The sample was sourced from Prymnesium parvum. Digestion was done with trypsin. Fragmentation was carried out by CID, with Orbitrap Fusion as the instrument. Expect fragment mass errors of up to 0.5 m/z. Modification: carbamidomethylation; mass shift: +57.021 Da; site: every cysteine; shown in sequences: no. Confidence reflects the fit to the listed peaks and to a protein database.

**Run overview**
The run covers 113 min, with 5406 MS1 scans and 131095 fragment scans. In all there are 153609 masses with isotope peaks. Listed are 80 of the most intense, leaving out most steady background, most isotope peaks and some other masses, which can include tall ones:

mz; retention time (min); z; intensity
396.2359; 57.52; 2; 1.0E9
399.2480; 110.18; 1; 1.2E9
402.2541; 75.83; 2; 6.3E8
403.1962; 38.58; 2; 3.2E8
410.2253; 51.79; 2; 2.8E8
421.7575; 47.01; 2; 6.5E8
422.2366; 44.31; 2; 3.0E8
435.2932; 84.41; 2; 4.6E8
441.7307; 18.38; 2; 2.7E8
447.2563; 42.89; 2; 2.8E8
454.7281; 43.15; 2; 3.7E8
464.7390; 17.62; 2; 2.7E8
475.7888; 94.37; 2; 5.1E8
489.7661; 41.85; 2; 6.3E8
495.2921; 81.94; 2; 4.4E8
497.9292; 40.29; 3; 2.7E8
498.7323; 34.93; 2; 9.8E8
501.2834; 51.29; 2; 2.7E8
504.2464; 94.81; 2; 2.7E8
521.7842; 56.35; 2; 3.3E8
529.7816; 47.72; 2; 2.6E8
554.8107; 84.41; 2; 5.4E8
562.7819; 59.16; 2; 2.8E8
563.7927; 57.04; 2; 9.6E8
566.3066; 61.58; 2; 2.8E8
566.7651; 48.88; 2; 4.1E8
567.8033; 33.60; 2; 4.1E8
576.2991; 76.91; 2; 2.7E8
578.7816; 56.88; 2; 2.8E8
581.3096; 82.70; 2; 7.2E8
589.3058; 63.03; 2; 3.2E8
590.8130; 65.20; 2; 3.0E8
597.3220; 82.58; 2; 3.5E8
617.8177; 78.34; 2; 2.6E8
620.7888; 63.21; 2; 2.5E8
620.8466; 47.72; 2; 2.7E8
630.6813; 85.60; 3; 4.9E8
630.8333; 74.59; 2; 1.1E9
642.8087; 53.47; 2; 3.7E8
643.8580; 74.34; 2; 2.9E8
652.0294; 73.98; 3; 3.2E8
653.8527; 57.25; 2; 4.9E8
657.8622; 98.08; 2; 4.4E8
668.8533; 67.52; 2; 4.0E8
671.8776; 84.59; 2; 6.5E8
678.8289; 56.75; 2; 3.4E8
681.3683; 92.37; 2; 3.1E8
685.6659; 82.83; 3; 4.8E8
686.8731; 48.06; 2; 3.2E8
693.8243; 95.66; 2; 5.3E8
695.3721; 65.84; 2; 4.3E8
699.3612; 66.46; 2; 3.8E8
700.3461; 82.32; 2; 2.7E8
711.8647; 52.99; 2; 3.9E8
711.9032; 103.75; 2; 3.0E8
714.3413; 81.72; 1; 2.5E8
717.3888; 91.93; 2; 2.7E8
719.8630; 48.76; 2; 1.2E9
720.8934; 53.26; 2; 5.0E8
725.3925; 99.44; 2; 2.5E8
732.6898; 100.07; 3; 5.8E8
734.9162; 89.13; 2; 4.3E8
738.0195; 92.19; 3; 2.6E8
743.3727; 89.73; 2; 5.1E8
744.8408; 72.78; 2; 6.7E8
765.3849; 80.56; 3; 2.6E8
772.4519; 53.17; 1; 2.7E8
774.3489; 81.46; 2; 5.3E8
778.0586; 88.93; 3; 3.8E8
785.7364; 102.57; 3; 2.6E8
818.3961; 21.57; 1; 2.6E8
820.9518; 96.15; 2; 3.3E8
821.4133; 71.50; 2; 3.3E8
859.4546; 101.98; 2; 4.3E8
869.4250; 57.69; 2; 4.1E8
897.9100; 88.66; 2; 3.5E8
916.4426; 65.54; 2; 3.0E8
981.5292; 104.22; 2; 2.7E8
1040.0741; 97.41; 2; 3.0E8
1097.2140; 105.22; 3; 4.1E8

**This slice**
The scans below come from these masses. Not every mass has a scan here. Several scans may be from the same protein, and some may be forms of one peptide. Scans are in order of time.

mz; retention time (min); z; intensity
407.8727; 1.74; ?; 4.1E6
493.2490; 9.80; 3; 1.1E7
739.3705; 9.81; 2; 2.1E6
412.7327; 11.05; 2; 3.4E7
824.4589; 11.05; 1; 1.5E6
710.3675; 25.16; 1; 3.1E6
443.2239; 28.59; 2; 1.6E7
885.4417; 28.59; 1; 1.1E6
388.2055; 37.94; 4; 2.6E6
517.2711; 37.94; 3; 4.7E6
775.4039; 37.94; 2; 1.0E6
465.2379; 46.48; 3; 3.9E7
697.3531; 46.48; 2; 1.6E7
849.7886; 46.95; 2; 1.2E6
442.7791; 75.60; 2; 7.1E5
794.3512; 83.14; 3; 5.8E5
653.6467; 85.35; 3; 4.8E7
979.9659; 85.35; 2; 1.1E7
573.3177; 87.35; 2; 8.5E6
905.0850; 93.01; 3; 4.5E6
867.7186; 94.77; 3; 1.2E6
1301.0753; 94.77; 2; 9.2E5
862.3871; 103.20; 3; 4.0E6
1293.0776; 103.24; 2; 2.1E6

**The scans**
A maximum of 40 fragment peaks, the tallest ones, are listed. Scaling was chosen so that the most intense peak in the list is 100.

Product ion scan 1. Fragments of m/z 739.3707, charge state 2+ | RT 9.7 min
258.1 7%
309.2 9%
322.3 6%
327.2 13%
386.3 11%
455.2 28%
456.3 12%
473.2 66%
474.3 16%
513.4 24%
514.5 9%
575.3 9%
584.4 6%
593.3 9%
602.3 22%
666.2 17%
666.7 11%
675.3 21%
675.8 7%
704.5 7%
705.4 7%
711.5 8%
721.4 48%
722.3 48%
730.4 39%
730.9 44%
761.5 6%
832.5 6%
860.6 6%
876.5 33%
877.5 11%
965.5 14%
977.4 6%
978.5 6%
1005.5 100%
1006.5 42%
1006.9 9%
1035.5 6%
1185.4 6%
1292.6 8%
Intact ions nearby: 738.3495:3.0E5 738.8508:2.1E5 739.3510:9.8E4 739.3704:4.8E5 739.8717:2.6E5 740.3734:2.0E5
Suggested sequence: IRENPEHEPTQK [90%]
Peak labels: 258.1 y2-NH3; 455.2 y4-H2O; 473.2 y4; 474.3 y4 iso1; 513.4 b4; 514.5 b4 iso1; 584.4 y5-H2O; 593.3 b5-NH3; 602.3 y5; 666.2 b11++; 711.5 a6; 721.4 b6-H2O; 730.4 p-H2O++; 876.5 b7; 877.5 b7 iso1; 965.5 y8; 977.4 a8; 1005.5 b8; 1006.5 b8 iso1; 1185.4 b10-H2O

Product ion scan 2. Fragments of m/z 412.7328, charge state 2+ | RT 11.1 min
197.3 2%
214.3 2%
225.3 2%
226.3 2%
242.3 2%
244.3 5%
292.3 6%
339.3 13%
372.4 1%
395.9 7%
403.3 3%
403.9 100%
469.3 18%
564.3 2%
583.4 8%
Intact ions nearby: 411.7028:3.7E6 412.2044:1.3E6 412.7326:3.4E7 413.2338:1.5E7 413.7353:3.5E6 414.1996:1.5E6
Suggested sequence: QINPQPK [99%]
Peak labels: 214.3 a2; 225.3 b2-NH3; 242.3 b2; 244.3 y2; 292.3 y5++; 339.3 b3-NH3; 372.4 y3; 403.9 p-H2O++; 469.3 y4; 564.3 b5-NH3; 583.4 y5

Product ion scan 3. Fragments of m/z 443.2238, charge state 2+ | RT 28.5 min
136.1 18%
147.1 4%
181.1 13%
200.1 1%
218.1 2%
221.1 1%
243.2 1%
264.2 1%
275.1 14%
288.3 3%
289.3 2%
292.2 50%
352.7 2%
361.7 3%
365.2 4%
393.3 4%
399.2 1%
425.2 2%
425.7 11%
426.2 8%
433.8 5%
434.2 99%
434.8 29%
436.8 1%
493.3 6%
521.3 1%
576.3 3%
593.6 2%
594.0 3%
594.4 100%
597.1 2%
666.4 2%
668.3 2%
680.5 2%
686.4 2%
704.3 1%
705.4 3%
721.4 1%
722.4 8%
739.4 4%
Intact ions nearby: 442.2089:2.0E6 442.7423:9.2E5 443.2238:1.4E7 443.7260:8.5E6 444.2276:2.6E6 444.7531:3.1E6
Suggested sequence: YQTQFAK [99%]
Peak labels: 147.1 y1; 218.1 y2; 275.1 b2-NH3; 292.2 b2; 352.7 y6-H2O++; 361.7 y6++; 393.3 b3; 434.2 p-H2O++; 521.3 b4; 576.3 y5-H2O; 594.4 y5; 668.3 b5; 705.4 y6-NH3; 739.4 b6

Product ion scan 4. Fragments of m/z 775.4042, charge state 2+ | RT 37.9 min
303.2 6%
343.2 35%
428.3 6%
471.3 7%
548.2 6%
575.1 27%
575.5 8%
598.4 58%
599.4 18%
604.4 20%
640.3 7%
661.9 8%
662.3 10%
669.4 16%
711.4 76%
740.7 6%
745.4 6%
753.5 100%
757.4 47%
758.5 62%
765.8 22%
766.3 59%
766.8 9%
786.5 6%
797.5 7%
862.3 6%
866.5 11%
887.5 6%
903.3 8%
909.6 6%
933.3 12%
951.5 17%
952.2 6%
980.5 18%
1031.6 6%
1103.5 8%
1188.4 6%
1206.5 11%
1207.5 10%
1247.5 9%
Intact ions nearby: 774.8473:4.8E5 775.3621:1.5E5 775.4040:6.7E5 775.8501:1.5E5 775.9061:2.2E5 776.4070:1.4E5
Suggested sequence: GAVDGGLNIPHSEKR [99%]
Peak labels: 303.2 y2; 343.2 b4; 604.4 y11++; 662.3 y12++; 711.4 y13++; 753.5 y6; 766.3 p-H2O++; 797.5 b9; 866.5 y7; 980.5 y8; 1031.6 b11; 1247.5 b13

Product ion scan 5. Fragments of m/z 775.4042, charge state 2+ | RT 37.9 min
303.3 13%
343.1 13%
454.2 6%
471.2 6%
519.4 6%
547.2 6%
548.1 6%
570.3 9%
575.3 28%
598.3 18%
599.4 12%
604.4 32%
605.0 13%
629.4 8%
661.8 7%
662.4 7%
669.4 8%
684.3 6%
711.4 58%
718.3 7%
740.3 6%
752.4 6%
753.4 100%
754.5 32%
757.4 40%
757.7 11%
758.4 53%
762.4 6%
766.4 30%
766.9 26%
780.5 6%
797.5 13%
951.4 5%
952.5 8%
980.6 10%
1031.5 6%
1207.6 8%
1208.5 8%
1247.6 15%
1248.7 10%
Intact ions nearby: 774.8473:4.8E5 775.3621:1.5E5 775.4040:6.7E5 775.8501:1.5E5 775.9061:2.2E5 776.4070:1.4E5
Same precursor as scan 4 and at about the same time. Shared peaks include that scan's b11, b13, y2, y6, y8, y11++, y12++ and y13++.
Suggested sequence: GAVDGGLNIPHSEKR [99%]
Peak labels: 303.3 y2; 343.1 b4; 519.4 y4; 547.2 y9++; 570.3 b7; 604.4 y11++; 661.8 y12++; 684.3 b8; 711.4 y13++; 753.4 y6; 754.5 y6 iso1; 766.4 p-H2O++; 780.5 b9-NH3; 797.5 b9; 980.6 y8; 1031.5 b11; 1207.6 y11; 1247.6 b13; 1248.7 b13 iso1

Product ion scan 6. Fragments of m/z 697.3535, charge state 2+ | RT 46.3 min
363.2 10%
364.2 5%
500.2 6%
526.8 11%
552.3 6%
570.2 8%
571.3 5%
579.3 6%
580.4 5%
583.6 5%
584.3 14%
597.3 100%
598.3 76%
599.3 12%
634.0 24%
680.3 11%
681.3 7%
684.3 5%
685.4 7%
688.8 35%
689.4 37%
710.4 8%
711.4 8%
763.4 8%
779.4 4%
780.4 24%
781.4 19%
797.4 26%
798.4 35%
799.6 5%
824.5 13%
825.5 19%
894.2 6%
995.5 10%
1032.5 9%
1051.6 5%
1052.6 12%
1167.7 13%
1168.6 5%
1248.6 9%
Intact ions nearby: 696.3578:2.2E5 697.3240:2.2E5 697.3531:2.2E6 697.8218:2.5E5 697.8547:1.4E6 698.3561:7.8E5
Relative to scan 4, this peptide measures about 156.10 Da lighter. The peaks in common include that scan's b9. Moved by the same mass: scan 4's y6 to 597.3 (y5 here), y7 to 710.4 (y6 here), y8 to 824.5 (y7 here).
Suggested sequence: GAVDGGLNIPHSEK [99%]
Peak labels: 363.2 y3; 500.2 y4; 552.3 b7-H2O; 570.2 b7; 579.3 y5-H2O; 597.3 y5; 684.3 b8; 688.8 p-H2O++; 710.4 y6; 779.4 b9-H2O; 780.4 b9-NH3; 797.4 b9; 824.5 y7; 1051.6 y10; 1248.6 y12-NH3

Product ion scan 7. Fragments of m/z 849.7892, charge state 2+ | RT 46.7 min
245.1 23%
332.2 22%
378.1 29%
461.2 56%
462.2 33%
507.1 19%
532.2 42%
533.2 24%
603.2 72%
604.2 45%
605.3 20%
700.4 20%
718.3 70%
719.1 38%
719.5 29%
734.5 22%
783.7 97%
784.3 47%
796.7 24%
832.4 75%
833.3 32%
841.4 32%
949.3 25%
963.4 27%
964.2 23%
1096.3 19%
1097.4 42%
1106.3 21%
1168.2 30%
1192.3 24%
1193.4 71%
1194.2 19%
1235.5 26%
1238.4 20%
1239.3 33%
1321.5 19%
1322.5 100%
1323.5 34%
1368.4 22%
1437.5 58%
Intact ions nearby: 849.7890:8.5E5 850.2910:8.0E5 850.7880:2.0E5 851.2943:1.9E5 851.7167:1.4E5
Suggested sequence: M(ox)ALEAADDDDEEDED [99%]
Peak labels: 332.2 b3; 378.1 y3; 461.2 b4; 507.1 y4; 532.2 b5; 603.2 b6; 700.4 b7-H2O; 718.3 b7; 1096.3 y9; 1238.4 y11; 1321.5 b12

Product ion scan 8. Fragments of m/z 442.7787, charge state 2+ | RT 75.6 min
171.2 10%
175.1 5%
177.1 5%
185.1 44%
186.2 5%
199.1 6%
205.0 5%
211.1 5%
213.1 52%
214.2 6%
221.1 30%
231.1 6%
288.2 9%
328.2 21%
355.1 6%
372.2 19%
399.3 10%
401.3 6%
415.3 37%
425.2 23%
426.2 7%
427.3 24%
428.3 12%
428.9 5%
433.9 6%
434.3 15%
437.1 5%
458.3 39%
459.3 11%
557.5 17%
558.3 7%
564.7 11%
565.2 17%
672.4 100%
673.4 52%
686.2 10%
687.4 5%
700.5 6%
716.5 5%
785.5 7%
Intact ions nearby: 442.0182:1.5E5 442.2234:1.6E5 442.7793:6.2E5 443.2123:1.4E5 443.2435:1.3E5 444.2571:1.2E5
Suggested sequence: VLDVGLIR [99%]
Peak labels: 175.1 y1; 185.1 a2; 213.1 b2; 288.2 y2; 328.2 b3; 399.3 a4; 401.3 y3; 427.3 b4; 433.9 p-H2O++; 458.3 y4; 459.3 y4 iso1; 557.5 y5; 558.3 y5 iso1; 672.4 y6; 673.4 y6 iso1; 785.5 y7

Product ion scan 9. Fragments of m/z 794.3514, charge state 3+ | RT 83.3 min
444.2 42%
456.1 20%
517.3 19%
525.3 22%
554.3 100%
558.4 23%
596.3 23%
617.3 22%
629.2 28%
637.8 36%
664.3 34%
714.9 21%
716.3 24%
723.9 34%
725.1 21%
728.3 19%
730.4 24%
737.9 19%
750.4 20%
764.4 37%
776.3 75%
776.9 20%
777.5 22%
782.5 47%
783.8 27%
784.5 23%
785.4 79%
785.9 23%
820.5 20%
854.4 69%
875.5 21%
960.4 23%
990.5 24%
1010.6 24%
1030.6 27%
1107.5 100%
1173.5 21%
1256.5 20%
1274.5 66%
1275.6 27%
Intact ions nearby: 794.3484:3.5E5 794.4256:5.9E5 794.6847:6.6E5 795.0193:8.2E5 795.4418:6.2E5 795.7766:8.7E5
Suggested sequence: FATCHPGWTDTPGVEEAFGSSK [90%]
Peak labels: 525.3 y5; 554.3 y11++; 596.3 y6; 617.3 b5; 637.8 b11++; 714.9 b13++; 764.4 b14++; 854.4 y8; 1010.6 y10; 1107.5 y11; 1173.5 b10; 1256.5 b11-H2O; 1274.5 b11; 1275.6 b11 iso1

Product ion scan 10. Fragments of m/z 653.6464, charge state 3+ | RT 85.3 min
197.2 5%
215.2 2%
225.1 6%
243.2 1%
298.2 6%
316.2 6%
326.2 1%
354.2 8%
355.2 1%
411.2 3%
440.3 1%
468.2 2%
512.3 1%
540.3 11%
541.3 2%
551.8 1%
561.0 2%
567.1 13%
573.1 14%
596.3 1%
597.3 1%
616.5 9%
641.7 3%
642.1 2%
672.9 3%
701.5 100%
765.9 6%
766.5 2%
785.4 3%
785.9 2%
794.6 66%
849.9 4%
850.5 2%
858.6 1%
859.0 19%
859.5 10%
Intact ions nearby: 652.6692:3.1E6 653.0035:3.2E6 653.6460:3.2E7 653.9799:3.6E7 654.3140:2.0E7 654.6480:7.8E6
Suggested sequence: EIEGEGLEELYQGVHEK [99%]
Peak labels: 225.1 b2-H2O; 354.2 b3-H2O; 355.2 b3-H2O iso1; 540.3 b5-H2O; 541.3 b5-H2O iso1; 567.1 y15-H2O+++; 573.1 y15+++; 616.5 y10++; 672.9 y11++; 701.5 y12++; 765.9 y13++; 785.4 y14-H2O++; 794.6 y14++; 849.9 y15-H2O++; 859.0 y15++

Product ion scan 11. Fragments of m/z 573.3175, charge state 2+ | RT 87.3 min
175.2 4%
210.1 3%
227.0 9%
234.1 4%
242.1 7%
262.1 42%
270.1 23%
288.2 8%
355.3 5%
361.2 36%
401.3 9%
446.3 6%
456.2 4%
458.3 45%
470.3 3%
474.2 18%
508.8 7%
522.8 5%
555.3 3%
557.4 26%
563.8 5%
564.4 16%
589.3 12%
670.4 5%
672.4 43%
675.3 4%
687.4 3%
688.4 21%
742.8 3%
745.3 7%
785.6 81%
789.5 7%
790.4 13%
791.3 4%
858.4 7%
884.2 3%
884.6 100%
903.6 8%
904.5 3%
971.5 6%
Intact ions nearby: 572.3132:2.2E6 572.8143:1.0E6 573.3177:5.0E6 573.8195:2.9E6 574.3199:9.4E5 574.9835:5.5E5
Against scan 8, this peptide measures about 261.08 Da heavier. The peaks in common include scan 8's y1, y2, y3, y4, y5, y6 and y7. Moved by the same mass: scan 8's b2 to 474.2 (b4 here), b3 to 589.3 (b5 here), b4 to 688.4 (b6 here).
Suggested sequence: TCVLDVGLIR [99%]
Peak labels: 175.2 y1; 234.1 a2; 262.1 b2; 270.1 y2-H2O; 288.2 y2; 361.2 b3; 401.3 y3; 446.3 a4; 456.2 b4-H2O; 458.3 y4; 474.2 b4; 522.8 y9++; 557.4 y5; 564.4 p-H2O++; 589.3 b5; 670.4 b6-H2O; 672.4 y6; 688.4 b6; 745.3 b7; 785.6 y7; 858.4 b8; 884.6 y8; 971.5 b9

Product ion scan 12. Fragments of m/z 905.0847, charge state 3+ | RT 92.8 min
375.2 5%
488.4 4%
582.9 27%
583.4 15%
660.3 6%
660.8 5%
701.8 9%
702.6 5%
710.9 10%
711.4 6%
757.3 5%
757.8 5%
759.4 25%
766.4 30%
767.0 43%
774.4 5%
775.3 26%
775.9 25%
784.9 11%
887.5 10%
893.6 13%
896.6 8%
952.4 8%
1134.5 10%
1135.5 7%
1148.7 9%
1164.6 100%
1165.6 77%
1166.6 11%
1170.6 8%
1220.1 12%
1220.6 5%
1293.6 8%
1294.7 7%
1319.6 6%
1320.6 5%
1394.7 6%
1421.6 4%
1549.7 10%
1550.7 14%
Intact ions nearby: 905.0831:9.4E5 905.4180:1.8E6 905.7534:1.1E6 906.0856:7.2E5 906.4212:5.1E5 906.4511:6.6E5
Suggested sequence: KLQLDEDYEGQTEPDGEMFLVEK [90%]
Peak labels: 375.2 y3; 488.4 y4; 582.9 y10++; 660.3 b11++; 701.8 b12-H2O++; 710.9 b12++; 766.4 y6; 775.3 b13++; 952.4 y8; 1134.5 b9; 1135.5 b9 iso1; 1164.6 y10; 1165.6 y10 iso1; 1293.6 y11; 1294.7 y11 iso1; 1319.6 b11; 1320.6 b11 iso1; 1394.7 y12; 1549.7 b13

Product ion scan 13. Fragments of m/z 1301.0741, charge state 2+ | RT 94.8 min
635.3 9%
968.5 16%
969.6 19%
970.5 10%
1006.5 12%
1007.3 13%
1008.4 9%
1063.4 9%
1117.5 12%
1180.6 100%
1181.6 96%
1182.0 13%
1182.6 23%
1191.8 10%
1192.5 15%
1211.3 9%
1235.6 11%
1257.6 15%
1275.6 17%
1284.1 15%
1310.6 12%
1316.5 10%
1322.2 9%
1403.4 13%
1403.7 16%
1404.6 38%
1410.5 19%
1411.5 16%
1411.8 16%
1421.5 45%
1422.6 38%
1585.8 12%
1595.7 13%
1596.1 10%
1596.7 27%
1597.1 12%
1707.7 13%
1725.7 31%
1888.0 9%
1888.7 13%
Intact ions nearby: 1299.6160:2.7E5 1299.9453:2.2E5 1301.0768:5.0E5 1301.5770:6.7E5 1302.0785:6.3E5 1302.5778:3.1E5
Suggested sequence: LQLDEDYEGQTEPDGEM(ox)FLVEK [90%]
Peak labels: 635.3 y5; 968.5 y8; 1006.5 b8; 1063.4 b9; 1180.6 y10; 1235.6 y21-H2O++; 1275.6 b11-NH3; 1404.6 b12-NH3; 1410.5 y12; 1411.5 y12 iso1; 1421.5 b12; 1422.6 b12 iso1; 1595.7 y14; 1707.7 y15-NH3

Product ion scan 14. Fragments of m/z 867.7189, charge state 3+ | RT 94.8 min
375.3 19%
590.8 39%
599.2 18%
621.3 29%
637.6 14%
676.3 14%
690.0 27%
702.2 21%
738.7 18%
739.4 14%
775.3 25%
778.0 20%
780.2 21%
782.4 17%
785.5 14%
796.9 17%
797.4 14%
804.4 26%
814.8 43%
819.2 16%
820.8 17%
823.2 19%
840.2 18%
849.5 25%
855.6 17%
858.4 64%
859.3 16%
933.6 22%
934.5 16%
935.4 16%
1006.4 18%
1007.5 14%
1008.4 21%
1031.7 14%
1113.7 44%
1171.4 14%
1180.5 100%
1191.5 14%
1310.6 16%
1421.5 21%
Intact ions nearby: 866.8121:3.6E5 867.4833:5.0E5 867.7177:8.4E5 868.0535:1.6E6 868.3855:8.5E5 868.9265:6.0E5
Same neutral mass as scan 13, at another charge and at about the same time. Shared peaks include scan 13's b8, b12 and y10.
Suggested sequence: LQLDEDYEGQTEPDGEM(ox)FLVEK [90%]
Peak labels: 375.3 y3; 590.8 y10++; 599.2 b5; 782.4 y6; 1006.4 b8; 1007.5 b8 iso1; 1113.7 b19++; 1180.5 y10; 1191.5 b10; 1421.5 b12

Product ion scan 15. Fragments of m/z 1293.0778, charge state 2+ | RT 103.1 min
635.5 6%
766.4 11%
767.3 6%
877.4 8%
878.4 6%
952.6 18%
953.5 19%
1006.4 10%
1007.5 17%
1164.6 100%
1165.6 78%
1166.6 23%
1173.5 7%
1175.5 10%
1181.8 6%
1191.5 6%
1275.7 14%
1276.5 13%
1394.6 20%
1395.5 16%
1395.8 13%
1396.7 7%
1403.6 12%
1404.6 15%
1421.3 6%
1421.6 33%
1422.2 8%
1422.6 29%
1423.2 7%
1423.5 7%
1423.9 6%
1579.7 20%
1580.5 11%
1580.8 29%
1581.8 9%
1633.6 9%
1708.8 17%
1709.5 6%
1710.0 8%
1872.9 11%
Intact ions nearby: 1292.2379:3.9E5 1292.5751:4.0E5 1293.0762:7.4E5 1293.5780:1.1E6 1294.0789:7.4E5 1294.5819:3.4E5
Compared with scan 13, this peptide measures about 15.99 Da lighter. Shared peaks include that scan's b8, b12 and y5. Shifted by that mass: scan 13's y8 to 952.6, y10 to 1164.6, y12 to 1394.6, y14 to 1579.7.
Suggested sequence: LQLDEDYEGQTEPDGEMFLVEK [90%]
Peak labels: 635.5 y5; 766.4 y6; 767.3 y6 iso1; 877.4 b7 or y7-H2O; 952.6 y8; 1006.4 b8; 1164.6 y10; 1165.6 y10 iso1; 1173.5 b10-H2O; 1191.5 b10; 1394.6 y12; 1395.5 y12 iso1; 1403.6 b12-H2O; 1404.6 b12-NH3; 1421.6 b12; 1579.7 y14; 1633.6 b14; 1708.8 y15

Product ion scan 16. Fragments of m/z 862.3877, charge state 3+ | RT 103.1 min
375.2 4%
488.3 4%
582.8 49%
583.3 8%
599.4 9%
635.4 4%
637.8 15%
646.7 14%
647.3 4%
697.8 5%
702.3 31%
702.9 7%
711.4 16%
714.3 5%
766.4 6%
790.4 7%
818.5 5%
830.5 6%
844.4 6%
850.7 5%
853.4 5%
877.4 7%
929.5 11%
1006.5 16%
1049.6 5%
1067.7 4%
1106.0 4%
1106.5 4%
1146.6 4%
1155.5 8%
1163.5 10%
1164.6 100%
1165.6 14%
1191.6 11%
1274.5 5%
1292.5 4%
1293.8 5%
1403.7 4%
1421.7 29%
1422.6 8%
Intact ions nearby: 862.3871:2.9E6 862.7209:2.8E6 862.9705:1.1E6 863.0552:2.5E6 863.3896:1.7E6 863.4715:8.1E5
Same neutral mass as scan 15, at another charge and at about the same time. Recurring here: that scan's b8, b10, b12, y5, y6 and y10.
Suggested sequence: LQLDEDYEGQTEPDGEMFLVEK [99%]
Peak labels: 375.2 y3; 488.3 y4; 582.8 y10++; 599.4 b5; 635.4 y5; 637.8 b11-H2O++; 646.7 b11++; 697.8 y12++; 702.3 b12-H2O++; 711.4 b12++; 714.3 b6; 766.4 y6; 790.4 y14++; 877.4 b7; 1006.5 b8; 1067.7 y9; 1106.0 b19++; 1155.5 b20++; 1163.5 y20-H2O++ or a10; 1164.6 y10; 1165.6 y10 iso1; 1191.6 b10; 1274.5 b11-H2O; 1292.5 b11; 1403.7 b12-H2O; 1421.7 b12; 1422.6 b12 iso1

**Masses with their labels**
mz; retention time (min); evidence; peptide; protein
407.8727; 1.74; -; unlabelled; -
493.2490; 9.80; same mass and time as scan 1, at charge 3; IRENPEHEPTQK; Large ribosomal subunit protein uL18 C-terminal eukaryotes domain-containing protein (A0AB34JFM4)
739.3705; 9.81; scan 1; IRENPEHEPTQK; Large ribosomal subunit protein uL18 C-terminal eukaryotes domain-containing protein (A0AB34JFM4)
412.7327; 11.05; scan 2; QINPQPK; Large ribosomal subunit protein uL18 C-terminal eukaryotes domain-containing protein (A0AB34JFM4)
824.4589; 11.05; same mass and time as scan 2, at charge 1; QINPQPK; Large ribosomal subunit protein uL18 C-terminal eukaryotes domain-containing protein (A0AB34JFM4)
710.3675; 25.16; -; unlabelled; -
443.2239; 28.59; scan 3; YQTQFAK; Large ribosomal subunit protein uL18 C-terminal eukaryotes domain-containing protein (A0AB34JFM4)
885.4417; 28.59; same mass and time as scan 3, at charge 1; YQTQFAK; Large ribosomal subunit protein uL18 C-terminal eukaryotes domain-containing protein (A0AB34JFM4)
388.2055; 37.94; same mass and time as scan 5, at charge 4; GAVDGGLNIPHSEKR; Large ribosomal subunit protein uL18 C-terminal eukaryotes domain-containing protein (A0AB34JFM4)
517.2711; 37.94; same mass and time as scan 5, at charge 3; GAVDGGLNIPHSEKR; Large ribosomal subunit protein uL18 C-terminal eukaryotes domain-containing protein (A0AB34JFM4)
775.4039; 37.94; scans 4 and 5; GAVDGGLNIPHSEKR; Large ribosomal subunit protein uL18 C-terminal eukaryotes domain-containing protein (A0AB34JFM4)
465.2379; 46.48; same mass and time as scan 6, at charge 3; GAVDGGLNIPHSEK; Large ribosomal subunit protein uL18 C-terminal eukaryotes domain-containing protein (A0AB34JFM4)
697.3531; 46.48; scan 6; GAVDGGLNIPHSEK; Large ribosomal subunit protein uL18 C-terminal eukaryotes domain-containing protein (A0AB34JFM4)
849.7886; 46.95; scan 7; M(ox)ALEAADDDDEEDED; Large ribosomal subunit protein uL18 C-terminal eukaryotes domain-containing protein (A0AB34JFM4)
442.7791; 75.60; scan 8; VLDVGLIR; Large ribosomal subunit protein uL18 C-terminal eukaryotes domain-containing protein (A0AB34JFM4)
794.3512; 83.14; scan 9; FATCHPGWTDTPGVEEAFGSSK; Dehydrogenase/reductase SDR family member 12 (A0AB34ILS1)
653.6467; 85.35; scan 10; EIEGEGLEELYQGVHEK; Large ribosomal subunit protein uL18 C-terminal eukaryotes domain-containing protein (A0AB34JFM4)
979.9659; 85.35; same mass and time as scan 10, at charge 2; EIEGEGLEELYQGVHEK; Large ribosomal subunit protein uL18 C-terminal eukaryotes domain-containing protein (A0AB34JFM4)
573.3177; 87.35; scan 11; TCVLDVGLIR; Large ribosomal subunit protein uL18 C-terminal eukaryotes domain-containing protein (A0AB34JFM4)
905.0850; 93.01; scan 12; KLQLDEDYEGQTEPDGEMFLVEK; Large ribosomal subunit protein uL18 C-terminal eukaryotes domain-containing protein (A0AB34JFM4)
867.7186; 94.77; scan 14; LQLDEDYEGQTEPDGEM(ox)FLVEK; Large ribosomal subunit protein uL18 C-terminal eukaryotes domain-containing protein (A0AB34JFM4)
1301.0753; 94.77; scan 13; LQLDEDYEGQTEPDGEM(ox)FLVEK; Large ribosomal subunit protein uL18 C-terminal eukaryotes domain-containing protein (A0AB34JFM4)
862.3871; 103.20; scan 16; LQLDEDYEGQTEPDGEMFLVEK; Large ribosomal subunit protein uL18 C-terminal eukaryotes domain-containing protein (A0AB34JFM4)
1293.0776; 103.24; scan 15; LQLDEDYEGQTEPDGEMFLVEK; Large ribosomal subunit protein uL18 C-terminal eukaryotes domain-containing protein (A0AB34JFM4)

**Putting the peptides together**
- Scans 1, 2, 3, 4, 5, 6, 7, 8, 10, 11, 12, 13, 14, 15 and 16: 11 peptides of Large ribosomal subunit protein uL18 C-terminal eukaryotes domain-containing protein (AB1Y20_023237, A0AB34JFM4). These scans cover residues 112-134, 142-151, 164-178, 218-224, 229-257, 263-269 and 288-302 of its 302 residues.